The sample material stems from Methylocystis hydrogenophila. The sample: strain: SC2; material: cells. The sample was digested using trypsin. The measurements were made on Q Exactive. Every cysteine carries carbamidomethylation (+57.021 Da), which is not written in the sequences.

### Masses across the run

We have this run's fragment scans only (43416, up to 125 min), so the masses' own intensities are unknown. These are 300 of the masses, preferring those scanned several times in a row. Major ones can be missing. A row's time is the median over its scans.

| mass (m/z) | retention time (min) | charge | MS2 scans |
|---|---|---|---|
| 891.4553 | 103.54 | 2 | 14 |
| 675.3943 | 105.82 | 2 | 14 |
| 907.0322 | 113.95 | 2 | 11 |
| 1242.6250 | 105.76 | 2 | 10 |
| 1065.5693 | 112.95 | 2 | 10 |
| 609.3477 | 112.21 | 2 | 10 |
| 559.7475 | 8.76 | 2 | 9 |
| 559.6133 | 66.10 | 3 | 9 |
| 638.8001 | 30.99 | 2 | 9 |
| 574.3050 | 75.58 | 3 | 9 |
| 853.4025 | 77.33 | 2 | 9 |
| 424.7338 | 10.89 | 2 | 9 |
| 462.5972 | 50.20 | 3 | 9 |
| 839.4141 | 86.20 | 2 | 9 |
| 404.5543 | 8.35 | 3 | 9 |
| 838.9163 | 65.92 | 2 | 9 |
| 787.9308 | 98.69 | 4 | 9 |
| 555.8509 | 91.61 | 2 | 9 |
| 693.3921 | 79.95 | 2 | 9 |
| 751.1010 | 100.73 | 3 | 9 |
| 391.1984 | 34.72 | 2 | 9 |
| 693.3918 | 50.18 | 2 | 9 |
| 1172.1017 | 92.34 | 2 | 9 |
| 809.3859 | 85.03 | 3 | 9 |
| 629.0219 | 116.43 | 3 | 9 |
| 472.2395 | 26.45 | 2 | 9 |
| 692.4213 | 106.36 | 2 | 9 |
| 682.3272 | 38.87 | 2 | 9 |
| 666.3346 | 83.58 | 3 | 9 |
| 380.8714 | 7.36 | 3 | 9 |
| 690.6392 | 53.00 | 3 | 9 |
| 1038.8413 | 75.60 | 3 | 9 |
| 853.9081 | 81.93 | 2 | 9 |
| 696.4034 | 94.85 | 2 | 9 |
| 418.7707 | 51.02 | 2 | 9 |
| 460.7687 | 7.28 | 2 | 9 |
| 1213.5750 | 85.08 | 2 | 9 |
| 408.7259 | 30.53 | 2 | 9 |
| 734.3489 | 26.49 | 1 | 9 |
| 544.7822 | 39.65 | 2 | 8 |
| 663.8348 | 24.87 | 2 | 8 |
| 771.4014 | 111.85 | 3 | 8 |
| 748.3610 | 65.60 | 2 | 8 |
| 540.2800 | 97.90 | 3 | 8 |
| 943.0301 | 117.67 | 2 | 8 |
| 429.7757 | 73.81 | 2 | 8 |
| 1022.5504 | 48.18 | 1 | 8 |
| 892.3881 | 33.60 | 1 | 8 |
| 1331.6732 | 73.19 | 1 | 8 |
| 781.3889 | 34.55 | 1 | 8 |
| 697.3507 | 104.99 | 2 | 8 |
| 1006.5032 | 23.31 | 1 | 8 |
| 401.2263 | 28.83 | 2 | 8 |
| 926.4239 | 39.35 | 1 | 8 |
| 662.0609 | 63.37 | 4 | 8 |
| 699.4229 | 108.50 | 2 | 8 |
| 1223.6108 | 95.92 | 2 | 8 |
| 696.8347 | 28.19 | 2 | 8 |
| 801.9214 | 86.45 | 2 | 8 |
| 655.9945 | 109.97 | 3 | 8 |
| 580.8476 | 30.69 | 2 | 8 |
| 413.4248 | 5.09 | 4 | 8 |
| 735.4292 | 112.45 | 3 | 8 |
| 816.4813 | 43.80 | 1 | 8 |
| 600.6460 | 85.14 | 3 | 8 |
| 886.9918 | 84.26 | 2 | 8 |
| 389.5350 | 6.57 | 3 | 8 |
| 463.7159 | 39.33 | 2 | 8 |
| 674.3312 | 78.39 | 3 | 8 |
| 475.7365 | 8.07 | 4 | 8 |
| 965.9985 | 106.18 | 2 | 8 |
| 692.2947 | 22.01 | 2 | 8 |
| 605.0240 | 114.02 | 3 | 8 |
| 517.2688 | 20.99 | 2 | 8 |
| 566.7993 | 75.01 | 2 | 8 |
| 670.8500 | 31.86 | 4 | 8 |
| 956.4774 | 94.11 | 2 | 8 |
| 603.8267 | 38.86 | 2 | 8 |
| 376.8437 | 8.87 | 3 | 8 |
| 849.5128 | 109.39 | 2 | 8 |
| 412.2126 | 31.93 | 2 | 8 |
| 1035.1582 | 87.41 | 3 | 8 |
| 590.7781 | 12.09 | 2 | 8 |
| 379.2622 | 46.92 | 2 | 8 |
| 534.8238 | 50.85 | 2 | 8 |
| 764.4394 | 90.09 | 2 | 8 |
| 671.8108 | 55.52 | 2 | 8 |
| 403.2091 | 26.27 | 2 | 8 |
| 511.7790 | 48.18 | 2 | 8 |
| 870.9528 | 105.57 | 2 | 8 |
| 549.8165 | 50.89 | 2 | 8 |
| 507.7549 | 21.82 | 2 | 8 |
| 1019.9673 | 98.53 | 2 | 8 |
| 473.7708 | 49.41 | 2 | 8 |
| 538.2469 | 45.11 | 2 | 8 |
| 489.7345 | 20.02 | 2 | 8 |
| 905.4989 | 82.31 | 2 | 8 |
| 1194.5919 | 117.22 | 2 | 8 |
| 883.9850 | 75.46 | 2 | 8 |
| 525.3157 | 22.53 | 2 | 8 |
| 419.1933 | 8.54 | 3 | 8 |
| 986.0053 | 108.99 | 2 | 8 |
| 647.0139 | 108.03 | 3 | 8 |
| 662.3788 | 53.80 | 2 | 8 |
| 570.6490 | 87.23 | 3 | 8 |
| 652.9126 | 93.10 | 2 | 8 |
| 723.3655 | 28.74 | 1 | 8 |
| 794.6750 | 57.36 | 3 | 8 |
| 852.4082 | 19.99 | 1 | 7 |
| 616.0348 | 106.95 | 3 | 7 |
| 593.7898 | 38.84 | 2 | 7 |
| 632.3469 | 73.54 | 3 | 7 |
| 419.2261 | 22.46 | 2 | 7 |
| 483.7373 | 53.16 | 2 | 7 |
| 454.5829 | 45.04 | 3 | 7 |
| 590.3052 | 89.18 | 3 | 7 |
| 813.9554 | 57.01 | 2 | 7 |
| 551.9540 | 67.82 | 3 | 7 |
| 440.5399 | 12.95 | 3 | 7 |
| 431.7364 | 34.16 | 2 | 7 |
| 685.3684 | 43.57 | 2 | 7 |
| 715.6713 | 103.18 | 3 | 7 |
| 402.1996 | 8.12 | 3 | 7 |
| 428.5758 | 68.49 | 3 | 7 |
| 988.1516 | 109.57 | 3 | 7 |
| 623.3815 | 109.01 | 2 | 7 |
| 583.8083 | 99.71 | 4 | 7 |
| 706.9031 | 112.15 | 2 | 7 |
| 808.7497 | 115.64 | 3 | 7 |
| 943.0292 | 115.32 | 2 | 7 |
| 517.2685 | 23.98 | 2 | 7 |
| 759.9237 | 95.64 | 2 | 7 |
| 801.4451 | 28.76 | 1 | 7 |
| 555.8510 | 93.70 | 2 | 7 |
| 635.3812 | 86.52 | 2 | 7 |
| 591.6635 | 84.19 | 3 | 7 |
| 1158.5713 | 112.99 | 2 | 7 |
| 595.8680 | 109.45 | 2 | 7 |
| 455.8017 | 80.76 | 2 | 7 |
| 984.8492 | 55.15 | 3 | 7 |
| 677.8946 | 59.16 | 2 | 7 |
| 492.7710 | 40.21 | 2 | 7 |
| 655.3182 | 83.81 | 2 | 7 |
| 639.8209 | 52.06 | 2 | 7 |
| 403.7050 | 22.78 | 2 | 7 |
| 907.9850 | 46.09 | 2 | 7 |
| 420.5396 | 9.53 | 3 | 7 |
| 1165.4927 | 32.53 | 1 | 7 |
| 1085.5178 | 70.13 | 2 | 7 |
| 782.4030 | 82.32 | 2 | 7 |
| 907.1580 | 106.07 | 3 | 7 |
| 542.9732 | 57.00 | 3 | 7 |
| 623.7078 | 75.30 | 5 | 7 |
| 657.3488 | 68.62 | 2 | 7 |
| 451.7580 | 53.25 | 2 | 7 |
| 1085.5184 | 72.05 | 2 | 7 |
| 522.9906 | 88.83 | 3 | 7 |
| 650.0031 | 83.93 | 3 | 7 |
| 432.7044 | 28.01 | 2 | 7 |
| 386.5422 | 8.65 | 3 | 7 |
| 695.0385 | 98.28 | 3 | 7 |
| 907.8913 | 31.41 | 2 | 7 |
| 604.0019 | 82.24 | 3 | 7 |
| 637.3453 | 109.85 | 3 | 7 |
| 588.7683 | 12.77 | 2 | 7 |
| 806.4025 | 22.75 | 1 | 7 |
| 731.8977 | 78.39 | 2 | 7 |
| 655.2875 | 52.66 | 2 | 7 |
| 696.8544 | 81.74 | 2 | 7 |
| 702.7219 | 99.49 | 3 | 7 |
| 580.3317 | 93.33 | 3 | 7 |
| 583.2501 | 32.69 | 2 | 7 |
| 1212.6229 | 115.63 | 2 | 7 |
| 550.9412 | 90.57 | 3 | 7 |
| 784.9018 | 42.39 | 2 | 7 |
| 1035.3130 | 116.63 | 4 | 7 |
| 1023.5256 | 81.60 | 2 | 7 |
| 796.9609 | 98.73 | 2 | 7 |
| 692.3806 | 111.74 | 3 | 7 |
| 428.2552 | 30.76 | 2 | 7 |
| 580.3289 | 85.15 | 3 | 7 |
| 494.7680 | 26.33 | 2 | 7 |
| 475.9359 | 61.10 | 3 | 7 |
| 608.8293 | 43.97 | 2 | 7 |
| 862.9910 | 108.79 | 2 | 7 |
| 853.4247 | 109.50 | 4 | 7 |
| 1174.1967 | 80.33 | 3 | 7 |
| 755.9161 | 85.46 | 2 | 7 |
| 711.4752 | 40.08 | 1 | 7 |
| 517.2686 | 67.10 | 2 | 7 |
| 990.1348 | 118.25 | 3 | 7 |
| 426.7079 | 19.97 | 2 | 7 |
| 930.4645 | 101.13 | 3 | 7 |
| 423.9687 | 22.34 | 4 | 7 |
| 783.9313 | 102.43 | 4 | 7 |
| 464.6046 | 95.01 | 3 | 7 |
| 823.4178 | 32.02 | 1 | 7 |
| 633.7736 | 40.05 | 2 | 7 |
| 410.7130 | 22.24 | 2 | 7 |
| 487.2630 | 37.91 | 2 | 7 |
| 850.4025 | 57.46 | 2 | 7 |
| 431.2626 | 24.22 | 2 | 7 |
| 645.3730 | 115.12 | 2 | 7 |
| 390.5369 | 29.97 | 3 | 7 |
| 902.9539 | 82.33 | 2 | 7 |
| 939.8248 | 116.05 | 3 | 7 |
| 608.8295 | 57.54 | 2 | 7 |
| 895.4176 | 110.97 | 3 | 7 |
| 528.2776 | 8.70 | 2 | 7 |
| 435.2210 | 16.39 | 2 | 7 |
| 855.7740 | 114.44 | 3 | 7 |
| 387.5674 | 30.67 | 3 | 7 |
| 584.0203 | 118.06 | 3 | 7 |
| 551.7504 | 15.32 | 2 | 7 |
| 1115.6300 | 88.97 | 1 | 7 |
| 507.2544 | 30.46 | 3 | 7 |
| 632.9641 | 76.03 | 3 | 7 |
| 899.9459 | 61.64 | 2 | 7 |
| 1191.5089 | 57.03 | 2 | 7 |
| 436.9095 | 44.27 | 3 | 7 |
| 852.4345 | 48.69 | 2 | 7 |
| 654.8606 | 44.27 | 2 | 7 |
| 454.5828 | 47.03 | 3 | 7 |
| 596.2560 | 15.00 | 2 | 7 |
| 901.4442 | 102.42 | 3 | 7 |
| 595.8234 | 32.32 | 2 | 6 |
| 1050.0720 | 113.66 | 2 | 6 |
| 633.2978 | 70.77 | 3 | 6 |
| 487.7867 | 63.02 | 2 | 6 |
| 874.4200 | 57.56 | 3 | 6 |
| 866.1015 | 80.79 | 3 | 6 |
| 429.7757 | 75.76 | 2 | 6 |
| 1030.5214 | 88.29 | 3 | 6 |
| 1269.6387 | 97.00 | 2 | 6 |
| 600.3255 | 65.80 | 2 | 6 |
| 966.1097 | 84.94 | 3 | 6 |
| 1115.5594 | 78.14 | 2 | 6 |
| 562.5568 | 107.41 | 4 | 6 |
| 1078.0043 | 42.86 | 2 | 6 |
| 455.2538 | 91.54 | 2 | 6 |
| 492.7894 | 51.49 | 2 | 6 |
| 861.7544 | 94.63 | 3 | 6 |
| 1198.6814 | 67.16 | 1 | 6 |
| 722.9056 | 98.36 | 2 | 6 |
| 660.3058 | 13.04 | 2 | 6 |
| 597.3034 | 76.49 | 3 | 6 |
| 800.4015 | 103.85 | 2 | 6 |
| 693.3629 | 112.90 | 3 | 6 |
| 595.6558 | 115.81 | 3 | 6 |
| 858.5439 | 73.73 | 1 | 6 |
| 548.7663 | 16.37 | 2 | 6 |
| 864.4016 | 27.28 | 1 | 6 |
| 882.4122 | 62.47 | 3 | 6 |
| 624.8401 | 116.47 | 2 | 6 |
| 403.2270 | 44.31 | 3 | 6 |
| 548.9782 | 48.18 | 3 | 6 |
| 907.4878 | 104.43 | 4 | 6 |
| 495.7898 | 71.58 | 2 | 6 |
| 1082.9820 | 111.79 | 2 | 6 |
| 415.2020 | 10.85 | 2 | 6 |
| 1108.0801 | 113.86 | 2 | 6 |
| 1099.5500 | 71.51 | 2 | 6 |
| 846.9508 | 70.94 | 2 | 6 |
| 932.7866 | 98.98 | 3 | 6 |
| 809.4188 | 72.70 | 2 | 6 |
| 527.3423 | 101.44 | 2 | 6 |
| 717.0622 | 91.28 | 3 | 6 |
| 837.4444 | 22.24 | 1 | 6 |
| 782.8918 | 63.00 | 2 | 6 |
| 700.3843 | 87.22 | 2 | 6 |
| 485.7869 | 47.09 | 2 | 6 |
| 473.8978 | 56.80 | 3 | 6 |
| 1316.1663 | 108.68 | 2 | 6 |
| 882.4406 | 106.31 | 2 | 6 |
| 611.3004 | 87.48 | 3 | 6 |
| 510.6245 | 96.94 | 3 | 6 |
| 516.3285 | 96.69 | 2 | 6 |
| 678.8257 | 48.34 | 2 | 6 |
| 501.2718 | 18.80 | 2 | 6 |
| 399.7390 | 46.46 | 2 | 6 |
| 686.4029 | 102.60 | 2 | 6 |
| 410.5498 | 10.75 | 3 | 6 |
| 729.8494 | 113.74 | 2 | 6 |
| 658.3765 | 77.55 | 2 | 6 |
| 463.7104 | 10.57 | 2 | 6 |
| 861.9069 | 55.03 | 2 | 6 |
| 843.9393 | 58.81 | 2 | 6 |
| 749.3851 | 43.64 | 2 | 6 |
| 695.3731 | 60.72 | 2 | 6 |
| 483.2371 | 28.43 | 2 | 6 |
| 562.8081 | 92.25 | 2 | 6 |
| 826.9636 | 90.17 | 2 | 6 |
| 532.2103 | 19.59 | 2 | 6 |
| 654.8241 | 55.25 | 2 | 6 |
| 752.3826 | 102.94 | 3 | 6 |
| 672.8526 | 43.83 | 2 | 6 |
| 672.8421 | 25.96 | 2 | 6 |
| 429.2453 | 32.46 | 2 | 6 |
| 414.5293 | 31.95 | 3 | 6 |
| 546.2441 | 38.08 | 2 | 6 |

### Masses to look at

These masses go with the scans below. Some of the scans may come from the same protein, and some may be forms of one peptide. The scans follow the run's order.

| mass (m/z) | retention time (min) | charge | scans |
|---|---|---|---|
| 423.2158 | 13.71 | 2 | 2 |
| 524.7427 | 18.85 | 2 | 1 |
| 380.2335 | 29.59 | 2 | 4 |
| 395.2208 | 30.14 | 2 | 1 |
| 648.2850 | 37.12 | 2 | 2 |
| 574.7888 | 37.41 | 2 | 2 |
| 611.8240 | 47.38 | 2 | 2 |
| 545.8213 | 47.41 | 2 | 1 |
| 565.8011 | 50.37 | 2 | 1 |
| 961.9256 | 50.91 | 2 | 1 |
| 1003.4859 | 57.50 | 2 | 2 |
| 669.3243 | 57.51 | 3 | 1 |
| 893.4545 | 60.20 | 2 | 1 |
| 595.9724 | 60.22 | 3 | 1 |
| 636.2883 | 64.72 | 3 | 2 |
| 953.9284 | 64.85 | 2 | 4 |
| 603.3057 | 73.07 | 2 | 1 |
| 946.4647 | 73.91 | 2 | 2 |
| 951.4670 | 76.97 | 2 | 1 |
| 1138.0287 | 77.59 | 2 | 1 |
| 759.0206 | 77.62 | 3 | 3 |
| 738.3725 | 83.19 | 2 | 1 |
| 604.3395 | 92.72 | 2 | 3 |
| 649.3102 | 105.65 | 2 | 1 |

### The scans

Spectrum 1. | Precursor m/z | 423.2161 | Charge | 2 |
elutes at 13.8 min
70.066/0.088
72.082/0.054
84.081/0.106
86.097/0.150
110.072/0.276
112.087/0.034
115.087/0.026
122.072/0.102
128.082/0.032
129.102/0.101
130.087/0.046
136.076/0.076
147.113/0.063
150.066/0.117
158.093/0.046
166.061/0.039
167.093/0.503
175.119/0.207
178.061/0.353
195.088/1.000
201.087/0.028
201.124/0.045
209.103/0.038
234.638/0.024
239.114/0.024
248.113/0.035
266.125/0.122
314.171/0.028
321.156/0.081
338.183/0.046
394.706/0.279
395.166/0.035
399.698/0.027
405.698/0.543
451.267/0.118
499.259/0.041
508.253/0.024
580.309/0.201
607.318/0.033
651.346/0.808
Call: GHAEIYR
Confidence in the match: very high, 99%
Alternative assignments: none close
From: Nitrogen regulatory protein P-II (F7D13_02690, A0ABX6EL38, Methylocystis rosea)
Fragment matches:
b2	195.088
y5	651.346
a2	167.093
y6^2	394.706
immonium H	110.072
y1	175.119
y4	580.309
immonium L/I	86.097
b3	266.125
y3	451.267
y2-NH3	321.156
immonium Y	136.076
y1-NH3	158.093
y2	338.183
int. HA	209.103
b4	395.166
b3-H2O	248.113
immonium R-NH3	112.087
int. AEI	314.171
int. AE	201.087
b5	508.253

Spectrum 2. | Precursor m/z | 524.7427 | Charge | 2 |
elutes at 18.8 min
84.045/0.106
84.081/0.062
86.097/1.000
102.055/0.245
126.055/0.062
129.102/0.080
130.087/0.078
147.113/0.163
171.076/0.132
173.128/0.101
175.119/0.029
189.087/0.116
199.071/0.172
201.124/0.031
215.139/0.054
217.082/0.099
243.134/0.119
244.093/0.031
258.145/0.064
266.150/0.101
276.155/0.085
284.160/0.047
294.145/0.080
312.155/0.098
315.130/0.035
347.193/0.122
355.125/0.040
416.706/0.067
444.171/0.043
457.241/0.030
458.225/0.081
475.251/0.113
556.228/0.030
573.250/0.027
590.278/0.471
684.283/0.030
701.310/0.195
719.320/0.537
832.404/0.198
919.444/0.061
Call: ESLEDQAEK
Confidence in the match: very high, 99%
Alternative assignments: none close
From: C-type cytochrome (F7D13_14950, A0ABX6ELD8, Methylocystis rosea)
Fragment matches:
immonium L/I	86.097
y6	719.320
y5	590.278
a1	102.055
y7	832.404
y6-H2O	701.310
b2-H2O	199.071
y1	147.113
y3	347.193
int. LE	243.134
a2	189.087
y4	475.251
immonium E-H2O	84.045
int. SL-CO	173.128
b2	217.082
b3-H2O	312.155
y2	276.155
y4-NH3	458.225
y1-H2O	129.102
y1-NH3	130.087
y7^2	416.706
y2-H2O	258.145
immonium K-NH3	84.081
y8	919.444
int. LE-CO	215.139
int. EDQA	444.171
int. DQA	315.130
int. SL	201.124
int. DQ	244.093
y4-H2O	457.241
b6-H2O	684.283
b5-H2O	556.228
y5-NH3	573.250

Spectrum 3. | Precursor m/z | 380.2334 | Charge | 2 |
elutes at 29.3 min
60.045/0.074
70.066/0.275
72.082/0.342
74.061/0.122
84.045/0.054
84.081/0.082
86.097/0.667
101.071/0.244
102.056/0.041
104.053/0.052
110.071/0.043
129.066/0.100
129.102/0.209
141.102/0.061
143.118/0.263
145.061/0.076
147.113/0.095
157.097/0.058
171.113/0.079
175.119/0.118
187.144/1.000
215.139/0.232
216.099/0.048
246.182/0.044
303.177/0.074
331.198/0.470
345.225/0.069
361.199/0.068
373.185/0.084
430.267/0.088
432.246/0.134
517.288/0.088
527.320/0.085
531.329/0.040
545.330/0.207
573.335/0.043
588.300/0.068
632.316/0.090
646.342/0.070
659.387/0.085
Call: TLLTPSK
Confidence in the match: high, 95%
Alternative assignments: none close
From: C-type cytochrome (F7D13_14950, A0ABX6ELD8, Methylocystis rosea)
Fragment matches:
a2	187.144
immonium L/I	86.097
y3	331.198
immonium P	70.066
b2	215.139
y1-H2O	129.102
y5	545.330
y4	432.246
a1	74.061
y1	147.113
y5-H2O	527.320
immonium K-NH3	84.081
immonium S	60.045

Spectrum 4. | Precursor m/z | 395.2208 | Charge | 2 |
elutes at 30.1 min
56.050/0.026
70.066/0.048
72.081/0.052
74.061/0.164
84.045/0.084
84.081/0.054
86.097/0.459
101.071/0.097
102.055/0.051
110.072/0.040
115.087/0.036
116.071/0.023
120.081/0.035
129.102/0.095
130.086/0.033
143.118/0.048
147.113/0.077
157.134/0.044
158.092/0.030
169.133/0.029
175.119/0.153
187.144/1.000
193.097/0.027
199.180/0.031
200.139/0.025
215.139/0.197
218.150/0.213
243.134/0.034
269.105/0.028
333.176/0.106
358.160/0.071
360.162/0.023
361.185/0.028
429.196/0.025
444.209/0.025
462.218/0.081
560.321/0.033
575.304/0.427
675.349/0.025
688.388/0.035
Call: TLLEDAK
Confidence in the match: very high, 99%
Alternative assignments: none close
From: a variant or close relative of C-type cytochrome (F7D13_14950, A0ABX6ELD8, Methylocystis rosea)
Fragment matches:
a2	187.144
immonium L/I	86.097
y5	575.304
y2	218.150
b2	215.139
a1	74.061
y3	333.176
y1-H2O	129.102
immonium E-H2O	84.045
y4	462.218
y1	147.113
int. LED	358.160
immonium K-NH3	84.081
immonium E	102.055
y6	688.388
int. LE	243.134
y1-NH3	130.086
int. LEDA	429.196
y4-H2O	444.209
y2-H2O	200.139

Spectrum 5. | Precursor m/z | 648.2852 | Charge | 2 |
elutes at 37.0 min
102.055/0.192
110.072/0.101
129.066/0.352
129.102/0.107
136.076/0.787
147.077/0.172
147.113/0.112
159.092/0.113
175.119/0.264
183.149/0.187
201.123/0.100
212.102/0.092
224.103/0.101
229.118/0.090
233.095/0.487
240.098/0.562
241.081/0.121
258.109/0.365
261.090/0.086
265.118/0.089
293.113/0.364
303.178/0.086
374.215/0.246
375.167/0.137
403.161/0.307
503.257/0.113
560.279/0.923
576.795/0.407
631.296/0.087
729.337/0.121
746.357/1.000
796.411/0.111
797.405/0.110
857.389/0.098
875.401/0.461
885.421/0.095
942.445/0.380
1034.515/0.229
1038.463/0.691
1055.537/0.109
Call: unassigned

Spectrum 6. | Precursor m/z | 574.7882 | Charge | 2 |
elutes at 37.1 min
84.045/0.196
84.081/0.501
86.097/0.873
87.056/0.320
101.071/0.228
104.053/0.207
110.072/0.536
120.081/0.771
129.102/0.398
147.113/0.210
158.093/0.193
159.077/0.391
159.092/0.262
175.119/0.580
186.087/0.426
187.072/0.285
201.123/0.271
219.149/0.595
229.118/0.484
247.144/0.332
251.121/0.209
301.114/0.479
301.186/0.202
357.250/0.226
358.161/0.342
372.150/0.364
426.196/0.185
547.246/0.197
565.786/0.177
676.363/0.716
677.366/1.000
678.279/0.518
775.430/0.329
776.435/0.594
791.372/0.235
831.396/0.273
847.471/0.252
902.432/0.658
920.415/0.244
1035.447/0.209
Call: VFANDADLQR
Confidence in the match: high, 90%
Alternative assignments: none close
From: M23 family metallopeptidase (EHO51_07695, A0A3G8M5F1, Methylocystis rosea)
Fragment matches:
immonium L/I	86.097
immonium F	120.081
y8	902.432
a2	219.149
y1	175.119
int. AND	301.114
int. ANDA	372.150
b2	247.144
immonium N	87.056
y7	831.396
immonium Q	101.071
b5	547.246
immonium Q-NH3	84.045
y1-NH3	158.093
precursor-H2O^2	565.786

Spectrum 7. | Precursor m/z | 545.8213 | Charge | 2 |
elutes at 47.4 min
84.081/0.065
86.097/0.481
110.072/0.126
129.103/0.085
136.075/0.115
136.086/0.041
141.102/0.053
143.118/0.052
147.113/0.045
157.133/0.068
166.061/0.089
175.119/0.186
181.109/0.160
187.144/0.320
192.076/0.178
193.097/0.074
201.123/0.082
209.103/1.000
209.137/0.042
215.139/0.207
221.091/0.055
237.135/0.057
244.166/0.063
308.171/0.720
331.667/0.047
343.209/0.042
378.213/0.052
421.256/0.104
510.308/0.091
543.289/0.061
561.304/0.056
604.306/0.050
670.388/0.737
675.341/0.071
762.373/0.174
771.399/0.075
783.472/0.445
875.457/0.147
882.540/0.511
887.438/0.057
Call: AHVLPGVLER
Confidence in the match: very high, 99%
Alternative assignments: none close
From: Response regulator (EHO51_13880, A0A3G8MA89, Methylocystis rosea)
Fragment matches:
b2	209.103
y6	670.388
b3	308.171
y8	882.540
immonium L/I	86.097
y7	783.472
y1	175.119
a2	181.109
immonium H	110.072
b4	421.256
y9^2	510.308
int. HV	237.135

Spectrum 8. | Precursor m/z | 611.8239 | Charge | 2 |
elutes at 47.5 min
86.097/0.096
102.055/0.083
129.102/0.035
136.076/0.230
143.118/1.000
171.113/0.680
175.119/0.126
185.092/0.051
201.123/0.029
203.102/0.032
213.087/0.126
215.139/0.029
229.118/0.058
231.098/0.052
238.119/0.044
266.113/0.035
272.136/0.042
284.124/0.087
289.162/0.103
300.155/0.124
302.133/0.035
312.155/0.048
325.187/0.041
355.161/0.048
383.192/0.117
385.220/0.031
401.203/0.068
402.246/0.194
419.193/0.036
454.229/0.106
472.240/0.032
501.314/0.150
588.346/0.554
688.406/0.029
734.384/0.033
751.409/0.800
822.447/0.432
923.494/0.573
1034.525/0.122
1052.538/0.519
Call: AVETAYSVINR
Confidence in the match: very high, 99%
Alternative assignments: none close
From: Copper resistance protein CopD (EHO51_08585, A0A3G8M6N1, Methylocystis rosea)
Fragment matches:
a2	143.118
y6	751.409
b2	171.113
y8	923.494
y5	588.346
y9	1052.538
y7	822.447
immonium Y	136.076
y3	402.246
y4	501.314
int. ET-H2O	213.087
y1	175.119
b3	300.155
y9-H2O	1034.525
b4-H2O	383.192
b5-H2O	454.229
y2	289.162
immonium L/I	86.097
int. ETA-H2O	284.124
immonium E	102.055
b4	401.203
int. VE	229.118
int. ET	231.098
y2-NH3	272.136
int. ETA	302.133
y6-NH3	734.384
int. ET-CO	203.102
b5	472.240
y3-NH3	385.220
int. VE-CO	201.123

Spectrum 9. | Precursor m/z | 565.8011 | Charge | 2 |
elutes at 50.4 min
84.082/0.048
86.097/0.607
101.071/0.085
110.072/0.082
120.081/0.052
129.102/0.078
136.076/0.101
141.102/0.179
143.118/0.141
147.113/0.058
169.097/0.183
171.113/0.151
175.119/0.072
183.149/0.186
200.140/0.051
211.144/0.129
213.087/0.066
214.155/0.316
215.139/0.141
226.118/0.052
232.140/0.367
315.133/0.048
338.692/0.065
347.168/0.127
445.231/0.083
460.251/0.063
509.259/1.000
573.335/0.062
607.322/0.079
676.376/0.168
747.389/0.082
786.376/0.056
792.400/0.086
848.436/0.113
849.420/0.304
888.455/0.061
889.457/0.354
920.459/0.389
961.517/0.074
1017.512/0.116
Call: IPAGGQFLDGR
Confidence in the match: very high, 99%
Alternative assignments: none close
From: Cytochrome c domain-containing protein (LMG27198_05610, A0A9W6LQT2, Methylocystis echinoides)
Fragment matches:
y10^2	509.259
immonium L/I	86.097
y9	920.459
y2	232.140
y8	849.420
a2	183.149
int. PA	169.097
int. PA-CO	141.102
b2	211.144
y3	347.168
y10	1017.512
y7	792.400
immonium Q	101.071
y5	607.322
y1	175.119
y4	460.251
immonium F	120.081
int. PAG	226.118

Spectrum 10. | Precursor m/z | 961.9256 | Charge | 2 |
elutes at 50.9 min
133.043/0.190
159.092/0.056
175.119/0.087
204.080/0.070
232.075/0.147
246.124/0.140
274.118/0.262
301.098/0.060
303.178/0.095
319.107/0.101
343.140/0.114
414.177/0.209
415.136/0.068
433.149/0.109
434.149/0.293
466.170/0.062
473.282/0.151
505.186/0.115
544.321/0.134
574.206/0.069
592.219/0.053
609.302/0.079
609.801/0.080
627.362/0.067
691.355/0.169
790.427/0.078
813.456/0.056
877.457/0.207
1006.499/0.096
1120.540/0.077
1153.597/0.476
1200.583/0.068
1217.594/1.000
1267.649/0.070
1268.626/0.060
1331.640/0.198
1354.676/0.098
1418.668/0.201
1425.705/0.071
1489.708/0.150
Call: SWCASNPNESVM(ox)AGLQR
Confidence in the match: very high, 99%
Alternative assignments: none close
From: HdeA/HdeB family protein (EHO51_11260, A0A3G8M5X2, Methylocystis rosea)
Fragment matches:
y11	1217.594
y11-CH4SO	1153.597
b3	434.149
b2	274.118
y8	877.457
y13	1418.668
y12	1331.640
immonium C(cam)	133.043
y6	691.355
y4	473.282
y14	1489.708
int. CA	232.075
a2	246.124
y5	544.321
b4	505.186
int. CASN	433.149
int. CAS	319.107
y13-CH4SO	1354.676
y9	1006.499
y2	303.178
y1	175.119
y11^2 isotope	609.801
y11^2	609.302
y7	790.427
y10	1120.540
y14-CH4SO	1425.705
int. CA-CO	204.080
b5-H2O	574.206
y6-CH4SO	627.362
int. CAS-H2O	301.098
y8-CH4SO	813.456
immonium W	159.092
b5	592.219

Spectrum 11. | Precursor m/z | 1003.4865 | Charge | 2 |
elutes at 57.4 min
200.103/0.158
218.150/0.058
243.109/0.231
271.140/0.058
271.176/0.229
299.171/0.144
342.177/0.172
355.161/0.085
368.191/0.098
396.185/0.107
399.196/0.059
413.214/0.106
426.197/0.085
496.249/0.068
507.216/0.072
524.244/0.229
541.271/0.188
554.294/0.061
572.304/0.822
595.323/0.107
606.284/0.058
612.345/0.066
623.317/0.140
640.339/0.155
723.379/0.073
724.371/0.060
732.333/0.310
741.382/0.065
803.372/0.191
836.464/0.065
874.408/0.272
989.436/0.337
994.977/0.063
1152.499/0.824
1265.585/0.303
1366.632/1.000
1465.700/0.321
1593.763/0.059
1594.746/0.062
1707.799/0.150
Call: AAGVNQVTIYDAACPQEAK
Confidence in the match: very high, 99%
Alternative assignments: none close
From: Copper resistance protein CopD (EHO51_08585, A0A3G8M6N1, Methylocystis rosea)
Fragment matches:
y12	1366.632
y10	1152.499
y5	572.304
y9	989.436
y13	1465.700
y6	732.333
y11	1265.585
y8	874.408
int. NQ	243.109
b6-NH3	524.244
a4	271.176
y7	803.372
b6	541.271
int. VNQ	342.177
b3	200.103
b7	640.339
y15	1707.799
b4	299.171
b7-NH3	623.317
b5-NH3	396.185
b5	413.214
int. PQE	355.161
int. PQEA	426.197
b8-H2O	723.379
a7	612.345
b8	741.382
b9-H2O	836.464
precursor-NH3^2	994.977
y5-H2O	554.294
int. GVNQ	399.196
y14	1593.763
y2	218.150
int. GVN	271.140

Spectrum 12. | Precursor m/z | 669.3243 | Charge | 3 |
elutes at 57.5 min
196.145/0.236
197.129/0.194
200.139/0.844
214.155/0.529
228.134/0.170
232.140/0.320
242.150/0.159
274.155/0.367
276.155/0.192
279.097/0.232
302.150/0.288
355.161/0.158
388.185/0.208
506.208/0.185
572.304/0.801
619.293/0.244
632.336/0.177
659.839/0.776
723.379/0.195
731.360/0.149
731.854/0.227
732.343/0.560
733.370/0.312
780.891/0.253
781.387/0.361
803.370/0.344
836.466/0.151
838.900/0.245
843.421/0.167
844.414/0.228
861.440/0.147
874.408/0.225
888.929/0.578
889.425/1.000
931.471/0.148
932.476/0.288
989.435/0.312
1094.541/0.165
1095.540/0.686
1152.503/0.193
Same neutral mass as scan 11, at another charge and at about the same time. Recurring here: scan 11's y5, y6, y7, y8, y9 and y10.
Call: AAGVNQVTIYDAACPQEAK
Confidence in the match: high, 90%
Alternative assignments: none close
From: Copper resistance protein CopD (EHO51_08585, A0A3G8M6N1, Methylocystis rosea)
Fragment matches:
y2-H2O	200.139
y5	572.304
y6	732.343
y7	803.370
y9	989.435
y8	874.408
b8-H2O	723.379
y10	1152.503
int. AGV	228.134
int. PQE	355.161
b9-H2O	836.466
Likely interfering peptide: QIYAQIIDDEK [z=2] - b2 242.150, y2 276.155, y4 506.208, y5 619.293, y8 931.471, y9 1094.541

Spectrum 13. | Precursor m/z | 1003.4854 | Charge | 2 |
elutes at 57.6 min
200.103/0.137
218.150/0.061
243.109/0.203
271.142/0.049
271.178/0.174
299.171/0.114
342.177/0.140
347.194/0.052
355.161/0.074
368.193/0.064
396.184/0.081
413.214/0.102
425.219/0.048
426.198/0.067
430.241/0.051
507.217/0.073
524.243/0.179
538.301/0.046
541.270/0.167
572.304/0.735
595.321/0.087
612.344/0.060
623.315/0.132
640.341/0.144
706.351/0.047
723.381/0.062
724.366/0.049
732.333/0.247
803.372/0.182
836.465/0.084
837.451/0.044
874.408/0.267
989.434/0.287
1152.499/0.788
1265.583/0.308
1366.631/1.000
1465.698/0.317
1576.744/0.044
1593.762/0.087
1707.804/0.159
Same precursor as scan 11 and at about the same time. Shared peaks include that scan's y8, y9, y10, y11, y12, y13, y14 and y15.
Call: AAGVNQVTIYDAACPQEAK
Confidence in the match: very high, 99%
Alternative assignments: none close
From: Copper resistance protein CopD (EHO51_08585, A0A3G8M6N1, Methylocystis rosea)
Fragment matches:
y12	1366.631
y10	1152.499
y5	572.304
y13	1465.698
y11	1265.583
y9	989.434
y8	874.408
y6	732.333
int. NQ	243.109
y7	803.372
b6-NH3	524.243
a4	271.178
b6	541.270
y15	1707.804
b7	640.341
int. VNQ	342.177
b3	200.103
b7-NH3	623.315
b4	299.171
b5	413.214
y14	1593.762
b9-H2O	836.465
b5-NH3	396.184
int. PQE	355.161
int. PQEA	426.198
b8-H2O	723.381
y2	218.150
a7	612.344
y3	347.194
int. GVN	271.142
b8-NH3	724.366
b9-NH3	837.451
y14-NH3	1576.744

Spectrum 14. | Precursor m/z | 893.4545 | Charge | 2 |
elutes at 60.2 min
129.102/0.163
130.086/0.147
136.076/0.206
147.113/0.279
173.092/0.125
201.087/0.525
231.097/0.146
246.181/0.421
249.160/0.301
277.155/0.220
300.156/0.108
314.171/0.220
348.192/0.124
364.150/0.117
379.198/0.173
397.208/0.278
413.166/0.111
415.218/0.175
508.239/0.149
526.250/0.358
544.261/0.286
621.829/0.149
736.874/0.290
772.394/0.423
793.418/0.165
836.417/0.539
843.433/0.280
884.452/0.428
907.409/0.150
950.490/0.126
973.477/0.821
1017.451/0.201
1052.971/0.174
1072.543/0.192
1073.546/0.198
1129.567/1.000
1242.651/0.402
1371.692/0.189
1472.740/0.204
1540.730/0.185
Call: EALTEIGVHGMTATEVK
Confidence in the match: very high, 99%
Alternative assignments: none close
From: Nitrogen regulatory protein P-II (F7D13_02690, A0ABX6EL38, Methylocystis rosea)
Fragment matches:
y11	1129.567
y9	973.477
y8	836.417
b2	201.087
precursor-H2O^2	884.452
y2	246.181
y12	1242.651
b5-H2O	526.250
y14^2	736.874
b5	544.261
y1	147.113
b4-H2O	397.208
b3	314.171
y14	1472.740
y10	1072.543
y13	1371.692
b15	1540.730
b4	415.218
y15^2	793.418
y1-H2O	129.102
y12^2	621.829
y1-NH3	130.086
int. TE	231.097
b9	950.490
a2	173.092
int. EIG	300.156
Likely interfering peptide: IYAEVAGYGATSDGHDMVAPSGEGAVR [z=3] - b2 277.155, b3 348.192, y8 772.394, y9 843.433, y11 1073.546

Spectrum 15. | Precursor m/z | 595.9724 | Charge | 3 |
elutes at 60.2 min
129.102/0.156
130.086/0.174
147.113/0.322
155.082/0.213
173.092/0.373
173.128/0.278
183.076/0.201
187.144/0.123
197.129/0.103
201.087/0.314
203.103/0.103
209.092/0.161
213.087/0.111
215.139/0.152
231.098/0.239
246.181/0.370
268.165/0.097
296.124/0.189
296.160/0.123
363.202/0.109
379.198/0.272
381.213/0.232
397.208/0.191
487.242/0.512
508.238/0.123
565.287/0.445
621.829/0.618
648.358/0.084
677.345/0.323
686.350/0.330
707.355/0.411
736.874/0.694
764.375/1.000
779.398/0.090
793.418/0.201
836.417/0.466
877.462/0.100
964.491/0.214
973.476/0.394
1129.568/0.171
The same neutral mass as scan 14, at another charge and at about the same time. Recurring here: that scan's y1, y2, y8, y9, y11, y12^2, y14^2 and y15^2.
Call: EALTEIGVHGMTATEVK
Confidence in the match: very high, 99%
Alternative assignments: none close
From: Nitrogen regulatory protein P-II (F7D13_02690, A0ABX6EL38, Methylocystis rosea)
Fragment matches:
y14^2	736.874
y12^2	621.829
y9^2	487.242
y8	836.417
y11^2	565.287
y9	973.476
a2	173.092
y2	246.181
y13^2	686.350
y13-H2O^2	677.345
y1	147.113
b2	201.087
int. TE	231.098
y15^2	793.418
b2-H2O	183.076
b4-H2O	397.208
y1-NH3	130.086
y11	1129.568
y1-H2O	129.102
int. LT	215.139
int. LT-CO	187.144
b3-H2O	296.160
int. TE-H2O	213.087
int. LT-H2O	197.129
int. TE-CO	203.103
y7	779.398
y6	648.358
Likely interfering peptide: EPSLGPCFGVK [z=2] - y6 707.355, y7 764.375, y8 877.462, y9 964.491

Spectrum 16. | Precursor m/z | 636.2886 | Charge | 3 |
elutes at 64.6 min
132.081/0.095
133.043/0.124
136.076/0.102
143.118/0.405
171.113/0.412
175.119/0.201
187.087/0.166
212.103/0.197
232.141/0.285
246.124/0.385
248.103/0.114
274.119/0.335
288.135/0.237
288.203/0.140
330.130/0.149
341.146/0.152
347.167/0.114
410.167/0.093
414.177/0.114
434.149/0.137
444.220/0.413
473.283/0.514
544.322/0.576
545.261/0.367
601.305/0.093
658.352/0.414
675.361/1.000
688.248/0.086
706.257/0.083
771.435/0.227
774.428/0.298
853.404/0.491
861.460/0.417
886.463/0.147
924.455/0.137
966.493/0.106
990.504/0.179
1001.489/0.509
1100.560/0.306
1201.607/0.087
Compared with scan 10, the neutral mass is about 15.99 Da lighter. Recurring here: that scan's b2, b3, y1, y4 and y5. Moved by the same mass: that scan's y6 to 675.361, y7 to 774.428, y8 to 861.460, y9 to 990.504, y11 to 1201.607.
Call: SWCASNPNESVMAGLQR
Confidence in the match: very high, 99%
Alternative assignments: none close
From: HdeA/HdeB family protein (EHO51_11260, A0A3G8M5X2, Methylocystis rosea)
Fragment matches:
y6	675.361
y5	544.322
y4	473.283
y8	861.460
int. GL	171.113
int. GL-CO	143.118
a2	246.124
b2	274.119
y7	774.428
y1	175.119
int. NP	212.103
y9	990.504
int. PNE	341.146
b3	434.149
immonium C(cam)	133.043
y11^2	601.305
y11	1201.607
b6-H2O	688.248
b6	706.257

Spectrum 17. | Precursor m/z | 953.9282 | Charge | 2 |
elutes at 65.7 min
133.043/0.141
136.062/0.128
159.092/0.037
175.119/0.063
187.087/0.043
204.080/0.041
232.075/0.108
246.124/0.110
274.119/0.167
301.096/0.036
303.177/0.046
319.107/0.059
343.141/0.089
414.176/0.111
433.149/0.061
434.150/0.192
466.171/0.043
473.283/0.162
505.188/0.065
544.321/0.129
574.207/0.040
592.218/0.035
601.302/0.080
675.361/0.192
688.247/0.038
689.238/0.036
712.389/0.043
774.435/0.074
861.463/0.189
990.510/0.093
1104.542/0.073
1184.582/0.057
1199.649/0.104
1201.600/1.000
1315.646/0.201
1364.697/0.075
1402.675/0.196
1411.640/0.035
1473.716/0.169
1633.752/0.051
The same neutral mass as scan 16, at another charge. Shared peaks include that scan's y4, y5, y6, y7, y8, y9, y11 and y11^2.
Call: SWCASNPNESVMAGLQR
Confidence in the match: very high, 99%
Alternative assignments: none close
From: HdeA/HdeB family protein (EHO51_11260, A0A3G8M5X2, Methylocystis rosea)
Fragment matches:
y11	1201.600
y12	1315.646
y13	1402.675
b3	434.150
y6	675.361
y8	861.463
y14	1473.716
b2	274.119
y4	473.283
immonium C(cam)	133.043
y5	544.321
a2	246.124
int. CA	232.075
y9	990.510
y11^2	601.302
y7	774.435
y10	1104.542
b4	505.188
y1	175.119
int. CASN	433.149
int. CAS	319.107
y11-NH3	1184.582
y15	1633.752
y2	303.177
int. CA-CO	204.080
b5-H2O	574.207
b6-H2O	688.247
immonium W	159.092
b6-NH3	689.238
int. CAS-H2O	301.096
b5	592.218

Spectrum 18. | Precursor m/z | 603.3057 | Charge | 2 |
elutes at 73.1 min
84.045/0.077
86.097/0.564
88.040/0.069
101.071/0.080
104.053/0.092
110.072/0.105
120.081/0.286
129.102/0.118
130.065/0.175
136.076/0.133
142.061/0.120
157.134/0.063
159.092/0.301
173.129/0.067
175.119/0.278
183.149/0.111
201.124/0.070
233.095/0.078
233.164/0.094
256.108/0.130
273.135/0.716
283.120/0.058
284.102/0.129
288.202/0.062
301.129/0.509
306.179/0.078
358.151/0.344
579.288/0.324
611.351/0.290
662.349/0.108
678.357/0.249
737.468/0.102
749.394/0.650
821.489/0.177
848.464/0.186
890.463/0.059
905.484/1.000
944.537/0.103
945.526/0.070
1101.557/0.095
Call: NWGVAVGAFER
Confidence in the match: very high, 99%
Alternative assignments: none close
From: C-type cytochrome (F7D13_14950, A0ABX6ELD8, Methylocystis rosea)
Fragment matches:
y9	905.484
a2	273.135
y7	749.394
b2	301.129
b3	358.151
y5	579.288
immonium W	159.092
immonium F	120.081
y1	175.119
y6	678.357
y8	848.464
b2-NH3	284.102
immonium E-H2O	84.045
b2-H2O	283.120

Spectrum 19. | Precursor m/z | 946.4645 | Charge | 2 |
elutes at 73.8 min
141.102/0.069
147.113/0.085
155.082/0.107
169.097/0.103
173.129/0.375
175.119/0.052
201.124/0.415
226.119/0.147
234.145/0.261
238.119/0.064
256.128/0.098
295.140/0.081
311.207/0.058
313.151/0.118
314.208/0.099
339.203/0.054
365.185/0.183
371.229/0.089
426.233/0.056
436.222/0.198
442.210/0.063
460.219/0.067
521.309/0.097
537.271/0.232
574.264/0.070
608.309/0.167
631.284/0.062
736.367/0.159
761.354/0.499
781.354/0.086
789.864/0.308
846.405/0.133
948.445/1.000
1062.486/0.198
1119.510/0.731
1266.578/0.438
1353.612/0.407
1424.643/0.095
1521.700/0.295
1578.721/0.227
Call: SLLGPASFGNPDQATAMSK
Confidence in the match: very high, 99%
Alternative assignments: none close
From: C-type cytochrome (F7D13_14950, A0ABX6ELD8, Methylocystis rosea)
Fragment matches:
y9	948.445
y11	1119.510
y15^2	761.354
y12	1266.578
b2	201.124
y13	1353.612
a2	173.129
y16^2	789.864
y15	1521.700
y2	234.145
y5	537.271
y16	1578.721
y10	1062.486
y4	436.222
y3	365.185
y6	608.309
y7	736.367
int. GPA	226.119
y17^2	846.405
int. GPAS	313.151
int. GP	155.082
int. PA	169.097
b3	314.208
int. PAS	256.128
b6-H2O	521.309
y14	1424.643
b4	371.229
y16-NH3^2	781.354
y1	147.113
int. PASFGN	574.264
int. PA-CO	141.102
int. PASFG	460.219
int. PAS-H2O	238.119
int. LGPA	339.203

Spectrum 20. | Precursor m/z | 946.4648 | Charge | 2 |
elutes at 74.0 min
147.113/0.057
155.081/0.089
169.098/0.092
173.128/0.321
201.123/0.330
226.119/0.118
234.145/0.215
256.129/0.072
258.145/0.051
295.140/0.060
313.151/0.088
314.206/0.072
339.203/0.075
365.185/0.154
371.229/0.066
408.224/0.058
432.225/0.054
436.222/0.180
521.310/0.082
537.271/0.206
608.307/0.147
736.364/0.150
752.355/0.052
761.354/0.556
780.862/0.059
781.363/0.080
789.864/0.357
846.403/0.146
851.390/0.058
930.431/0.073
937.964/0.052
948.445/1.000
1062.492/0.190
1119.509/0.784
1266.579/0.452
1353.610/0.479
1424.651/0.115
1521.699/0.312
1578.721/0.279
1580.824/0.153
The same precursor as scan 19 and at about the same time. Recurring here: scan 19's y12, y13, y14, y15, y15^2, y16, y16^2 and y17^2.
Call: SLLGPASFGNPDQATAMSK
Confidence in the match: very high, 99%
Alternative assignments: none close
From: C-type cytochrome (F7D13_14950, A0ABX6ELD8, Methylocystis rosea)
Fragment matches:
y9	948.445
y11	1119.509
y15^2	761.354
y13	1353.610
y12	1266.579
y16^2	789.864
b2	201.123
a2	173.128
y15	1521.699
y16	1578.721
y2	234.145
y5	537.271
y10	1062.492
y4	436.222
y3	365.185
y7	736.364
y6	608.307
y17^2	846.403
int. GPA	226.119
y14	1424.651
int. PA	169.098
int. GP	155.081
int. GPAS	313.151
b6-H2O	521.310
y16-H2O^2 isotope	781.363
int. LGPA	339.203
y9-H2O	930.431
b3	314.206
int. PAS	256.129
b4	371.229
y16-H2O^2	780.862
y8	851.390
y1	147.113
y15-H2O^2	752.355

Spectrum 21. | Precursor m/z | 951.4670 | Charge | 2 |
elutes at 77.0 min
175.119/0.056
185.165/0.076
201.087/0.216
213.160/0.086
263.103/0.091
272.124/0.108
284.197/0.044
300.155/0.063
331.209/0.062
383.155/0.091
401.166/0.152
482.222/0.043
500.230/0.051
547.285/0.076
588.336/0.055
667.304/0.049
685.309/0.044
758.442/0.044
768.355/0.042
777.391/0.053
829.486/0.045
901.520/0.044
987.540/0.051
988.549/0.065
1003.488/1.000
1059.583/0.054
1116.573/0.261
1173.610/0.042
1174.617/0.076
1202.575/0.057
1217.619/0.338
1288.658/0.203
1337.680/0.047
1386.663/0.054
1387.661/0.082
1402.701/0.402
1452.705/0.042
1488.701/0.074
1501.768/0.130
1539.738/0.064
Call: EAAEVNATLPEMVSEGVR
Confidence in the match: very high, 99%
Alternative assignments: none close
From: Uncharacterized protein (F7D13_08035, A0ABX6EMN2, Methylocystis rosea)
Fragment matches:
y9	1003.488
y13	1402.701
y11	1217.619
y10	1116.573
b2	201.087
y12	1288.658
b4	401.166
y14	1501.768
b3	272.124
b4-H2O	383.155
y5	547.285
int. AEV	300.155
y3	331.209
y1	175.119
y7	777.391
b5	500.230
b7-H2O	667.304
b7	685.309
b5-H2O	482.222
b8-H2O	768.355

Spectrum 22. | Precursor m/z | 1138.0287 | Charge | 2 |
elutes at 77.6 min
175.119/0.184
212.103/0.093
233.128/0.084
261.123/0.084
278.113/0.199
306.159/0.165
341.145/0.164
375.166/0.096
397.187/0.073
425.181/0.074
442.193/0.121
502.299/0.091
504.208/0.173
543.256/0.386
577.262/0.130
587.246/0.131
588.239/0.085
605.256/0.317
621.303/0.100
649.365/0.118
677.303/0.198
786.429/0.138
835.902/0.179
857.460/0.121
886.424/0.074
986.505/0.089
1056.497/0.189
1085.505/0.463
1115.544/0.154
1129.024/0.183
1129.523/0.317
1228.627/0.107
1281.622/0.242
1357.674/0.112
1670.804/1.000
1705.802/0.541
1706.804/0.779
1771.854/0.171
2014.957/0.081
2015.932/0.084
Call: YPNETPSEEIEEAHFLVDR
Confidence in the match: very high, 99%
Alternative assignments: none close
From: Copper resistance protein CopD (EHO51_08585, A0A3G8M6N1, Methylocystis rosea)
Fragment matches:
y14	1670.804
b5	605.256
precursor-NH3^2	1129.523
y18^2	1056.497
y1	175.119
precursor-H2O^2	1129.024
y14^2	835.902
b4	504.208
y15	1771.854
int. PNE	341.145
y9	1115.544
y6	786.429
b5-H2O	587.246
a5	577.262
int. PNET	442.193
y7	857.460
y5	649.365
y11	1357.674
y10	1228.627
b3	375.166
int. PN	212.103
y4	502.299
y8	986.505
a2	233.128
b2	261.123
y17	2014.957
y15^2	886.424

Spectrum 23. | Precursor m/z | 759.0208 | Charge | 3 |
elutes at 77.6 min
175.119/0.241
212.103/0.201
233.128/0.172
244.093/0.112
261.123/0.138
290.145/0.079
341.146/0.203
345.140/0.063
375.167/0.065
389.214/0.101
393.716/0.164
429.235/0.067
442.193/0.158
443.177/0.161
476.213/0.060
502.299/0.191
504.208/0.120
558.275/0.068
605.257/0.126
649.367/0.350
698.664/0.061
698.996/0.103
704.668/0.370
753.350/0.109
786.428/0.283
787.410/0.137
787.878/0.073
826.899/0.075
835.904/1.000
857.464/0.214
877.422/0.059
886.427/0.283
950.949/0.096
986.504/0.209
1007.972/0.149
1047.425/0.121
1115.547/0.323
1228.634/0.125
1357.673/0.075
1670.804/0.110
The same neutral mass as scan 22, in a different charge state and at about the same time. The peaks in common include that scan's y7, y8, y9, y10, y11, y14, y14^2 and y15^2.
Call: YPNETPSEEIEEAHFLVDR
Confidence in the match: very high, 99%
Alternative assignments: none close
From: Copper resistance protein CopD (EHO51_08585, A0A3G8M6N1, Methylocystis rosea)
Fragment matches:
y14^2	835.904
y18^3	704.668
y5	649.367
y9	1115.547
y6	786.428
y15^2	886.427
y1	175.119
y7	857.464
y8	986.504
int. PNE	341.146
int. PN	212.103
y4	502.299
a2	233.128
y6^2	393.716
int. PSEE	443.177
int. PNET	442.193
y17^2	1007.972
b2	261.123
b5	605.257
y10	1228.634
b9	1047.425
b4	504.208
int. NE	244.093
y14	1670.804
precursor-NH3^3	753.350
y3	389.214
y16^2	950.949
y2	290.145
y14-H2O^2	826.899
y11	1357.673
y9^2	558.275
y7^2	429.235
b3	375.167
int. NET	345.140
a4	476.213
y15-H2O^2	877.422

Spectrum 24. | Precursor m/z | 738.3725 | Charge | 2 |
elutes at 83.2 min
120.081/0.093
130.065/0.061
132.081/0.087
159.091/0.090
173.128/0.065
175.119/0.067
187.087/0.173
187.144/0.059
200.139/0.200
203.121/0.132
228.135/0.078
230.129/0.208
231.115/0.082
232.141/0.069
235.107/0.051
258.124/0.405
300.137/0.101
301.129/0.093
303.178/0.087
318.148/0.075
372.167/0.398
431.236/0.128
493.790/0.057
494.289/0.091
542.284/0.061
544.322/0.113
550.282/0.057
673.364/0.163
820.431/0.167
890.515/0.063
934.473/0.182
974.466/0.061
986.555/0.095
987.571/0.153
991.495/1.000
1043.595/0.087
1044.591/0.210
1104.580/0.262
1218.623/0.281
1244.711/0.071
Call: AWNIGNFEIQAGR
Confidence in the match: very high, 99%
Alternative assignments: none close
From: DUF4142 domain-containing protein (F7D13_05185, A0ABX6EN63, Methylocystis rosea)
Fragment matches:
y9	991.495
b2	258.124
b3	372.167
y11	1218.623
y10	1104.580
a2	230.129
int. NI-CO	200.139
y8	934.473
y7	820.431
y6	673.364
y4	431.236
y5	544.322
int. WN	301.129
immonium F	120.081
immonium W	159.091
y3	303.178
int. NI	228.135
y2	232.141
y1	175.119
y9-NH3	974.466

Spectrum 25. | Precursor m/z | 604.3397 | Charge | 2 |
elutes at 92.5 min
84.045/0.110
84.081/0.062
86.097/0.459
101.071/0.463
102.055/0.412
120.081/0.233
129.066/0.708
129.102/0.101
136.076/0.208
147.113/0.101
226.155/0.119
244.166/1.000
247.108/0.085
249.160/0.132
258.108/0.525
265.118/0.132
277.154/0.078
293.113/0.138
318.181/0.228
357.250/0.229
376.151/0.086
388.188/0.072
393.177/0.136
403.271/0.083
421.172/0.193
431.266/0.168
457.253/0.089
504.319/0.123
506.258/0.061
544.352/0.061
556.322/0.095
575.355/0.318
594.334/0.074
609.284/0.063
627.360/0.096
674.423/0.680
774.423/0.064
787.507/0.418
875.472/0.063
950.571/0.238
Call: GAEYIVAFLPK
Confidence in the match: very high, 99%
Alternative assignments: none close
From: Nitrogen regulatory protein P-II (F7D13_02690, A0ABX6EL38, Methylocystis rosea)
Fragment matches:
y2	244.166
b2	129.066
y6	674.423
b3	258.108
a2	101.071
immonium L/I	86.097
y7	787.507
immonium E	102.055
y5	575.355
y8	950.571
immonium F	120.081
y3	357.250
int. VAF	318.181
immonium Y	136.076
b4	421.172
int. IVAF	431.266
int. EY	293.113
a4	393.177
int. YI-CO	249.160
int. EY-CO	265.118
y4	504.319
y2-H2O	226.155
immonium E-H2O	84.045
y1	147.113
y1-H2O	129.102
int. YI	277.154
immonium K-NH3	84.081

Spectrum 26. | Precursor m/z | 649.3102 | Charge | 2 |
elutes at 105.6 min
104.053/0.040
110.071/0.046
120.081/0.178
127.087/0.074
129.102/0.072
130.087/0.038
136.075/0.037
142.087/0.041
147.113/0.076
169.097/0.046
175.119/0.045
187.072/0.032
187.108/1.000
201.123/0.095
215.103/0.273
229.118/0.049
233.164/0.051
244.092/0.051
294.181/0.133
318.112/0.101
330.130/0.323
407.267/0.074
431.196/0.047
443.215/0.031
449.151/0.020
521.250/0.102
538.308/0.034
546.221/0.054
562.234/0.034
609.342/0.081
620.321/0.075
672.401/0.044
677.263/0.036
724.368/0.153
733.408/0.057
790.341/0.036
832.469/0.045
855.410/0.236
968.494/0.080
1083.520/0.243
Call: DVDLMDAMLFK
Confidence in the match: very high, 99%
Alternative assignments: none close
From: histidine kinase (F7D13_04785, A0ABX6EJ12, Methylocystis rosea)
Fragment matches:
a2	187.108
b3	330.130
b2	215.103
y9	1083.520
y7	855.410
immonium F	120.081
y6	724.368
y2	294.181
int. MDA	318.112
int. DL-CO	201.123
y5	609.342
y8	968.494
y1	147.113
y3	407.267
y1-H2O	129.102
int. DL	229.118
int. LMDA	431.196
immonium M	104.053
y1-NH3	130.087
y4	538.308
int. DA	187.072
b4	443.215
int. MDAM	449.151

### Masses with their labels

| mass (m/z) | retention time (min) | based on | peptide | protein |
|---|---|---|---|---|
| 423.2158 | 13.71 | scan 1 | GHAEIYR | Nitrogen regulatory protein P-II (A0ABX6EL38) |
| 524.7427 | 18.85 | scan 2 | ESLEDQAEK | C-type cytochrome (A0ABX6ELD8) |
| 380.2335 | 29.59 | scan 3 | TLLTPSK | C-type cytochrome (A0ABX6ELD8) |
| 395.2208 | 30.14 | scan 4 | TLLEDAK | a variant or close relative of C-type cytochrome (A0ABX6ELD8) |
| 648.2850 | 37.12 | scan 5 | unknown | - |
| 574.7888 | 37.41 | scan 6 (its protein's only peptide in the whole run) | VFANDADLQR | M23 family metallopeptidase (A0A3G8M5F1) (rests on one peptide) |
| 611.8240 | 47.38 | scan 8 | AVETAYSVINR | Copper resistance protein CopD (A0A3G8M6N1) |
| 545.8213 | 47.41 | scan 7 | AHVLPGVLER | Response regulator (A0A3G8MA89) |
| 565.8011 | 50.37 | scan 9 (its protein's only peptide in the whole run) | IPAGGQFLDGR | Cytochrome c domain-containing protein (A0A9W6LQT2) (rests on one peptide) |
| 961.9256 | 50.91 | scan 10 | SWCASNPNESVM(ox)AGLQR | HdeA/HdeB family protein (A0A3G8M5X2) |
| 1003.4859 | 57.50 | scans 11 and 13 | AAGVNQVTIYDAACPQEAK | Copper resistance protein CopD (A0A3G8M6N1) |
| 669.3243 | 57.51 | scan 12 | AAGVNQVTIYDAACPQEAK | Copper resistance protein CopD (A0A3G8M6N1) |
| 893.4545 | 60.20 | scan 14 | EALTEIGVHGMTATEVK | Nitrogen regulatory protein P-II (A0ABX6EL38) |
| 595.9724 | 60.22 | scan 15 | EALTEIGVHGMTATEVK | Nitrogen regulatory protein P-II (A0ABX6EL38) |
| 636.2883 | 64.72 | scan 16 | SWCASNPNESVMAGLQR | HdeA/HdeB family protein (A0A3G8M5X2) |
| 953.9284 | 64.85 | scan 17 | SWCASNPNESVMAGLQR | HdeA/HdeB family protein (A0A3G8M5X2) |
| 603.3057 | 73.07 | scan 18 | NWGVAVGAFER | C-type cytochrome (A0ABX6ELD8) |
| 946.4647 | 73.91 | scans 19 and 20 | SLLGPASFGNPDQATAMSK | C-type cytochrome (A0ABX6ELD8) |
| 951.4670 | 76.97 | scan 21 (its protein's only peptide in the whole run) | EAAEVNATLPEMVSEGVR | Uncharacterized protein (A0ABX6EMN2) (rests on one peptide) |
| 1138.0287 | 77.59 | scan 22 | YPNETPSEEIEEAHFLVDR | Copper resistance protein CopD (A0A3G8M6N1) |
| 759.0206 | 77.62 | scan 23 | YPNETPSEEIEEAHFLVDR | Copper resistance protein CopD (A0A3G8M6N1) |
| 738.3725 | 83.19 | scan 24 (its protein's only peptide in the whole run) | AWNIGNFEIQAGR | DUF4142 domain-containing protein (A0ABX6EN63) (rests on one peptide) |
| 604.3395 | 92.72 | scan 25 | GAEYIVAFLPK | Nitrogen regulatory protein P-II (A0ABX6EL38) |
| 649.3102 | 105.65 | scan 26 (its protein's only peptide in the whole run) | DVDLMDAMLFK | histidine kinase (A0ABX6EJ12) (rests on one peptide) |

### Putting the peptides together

- Scans 1, 14, 15 and 25: 3 peptides of Nitrogen regulatory protein P-II (F7D13_02690, A0ABX6EL38, Methylocystis rosea). These scans cover residues 18-34 and 41-58 of its 112 residues.
- Scans 2, 3, 4, 18, 19 and 20: 5 peptides of C-type cytochrome (F7D13_14950, A0ABX6ELD8, Methylocystis rosea) or of its close relatives.
- Scans 8, 11, 12, 13, 22 and 23: 3 peptides of Copper resistance protein CopD (EHO51_08585, A0A3G8M6N1, Methylocystis rosea). These scans cover residues 544-562 and 571-600 of its 641 residues.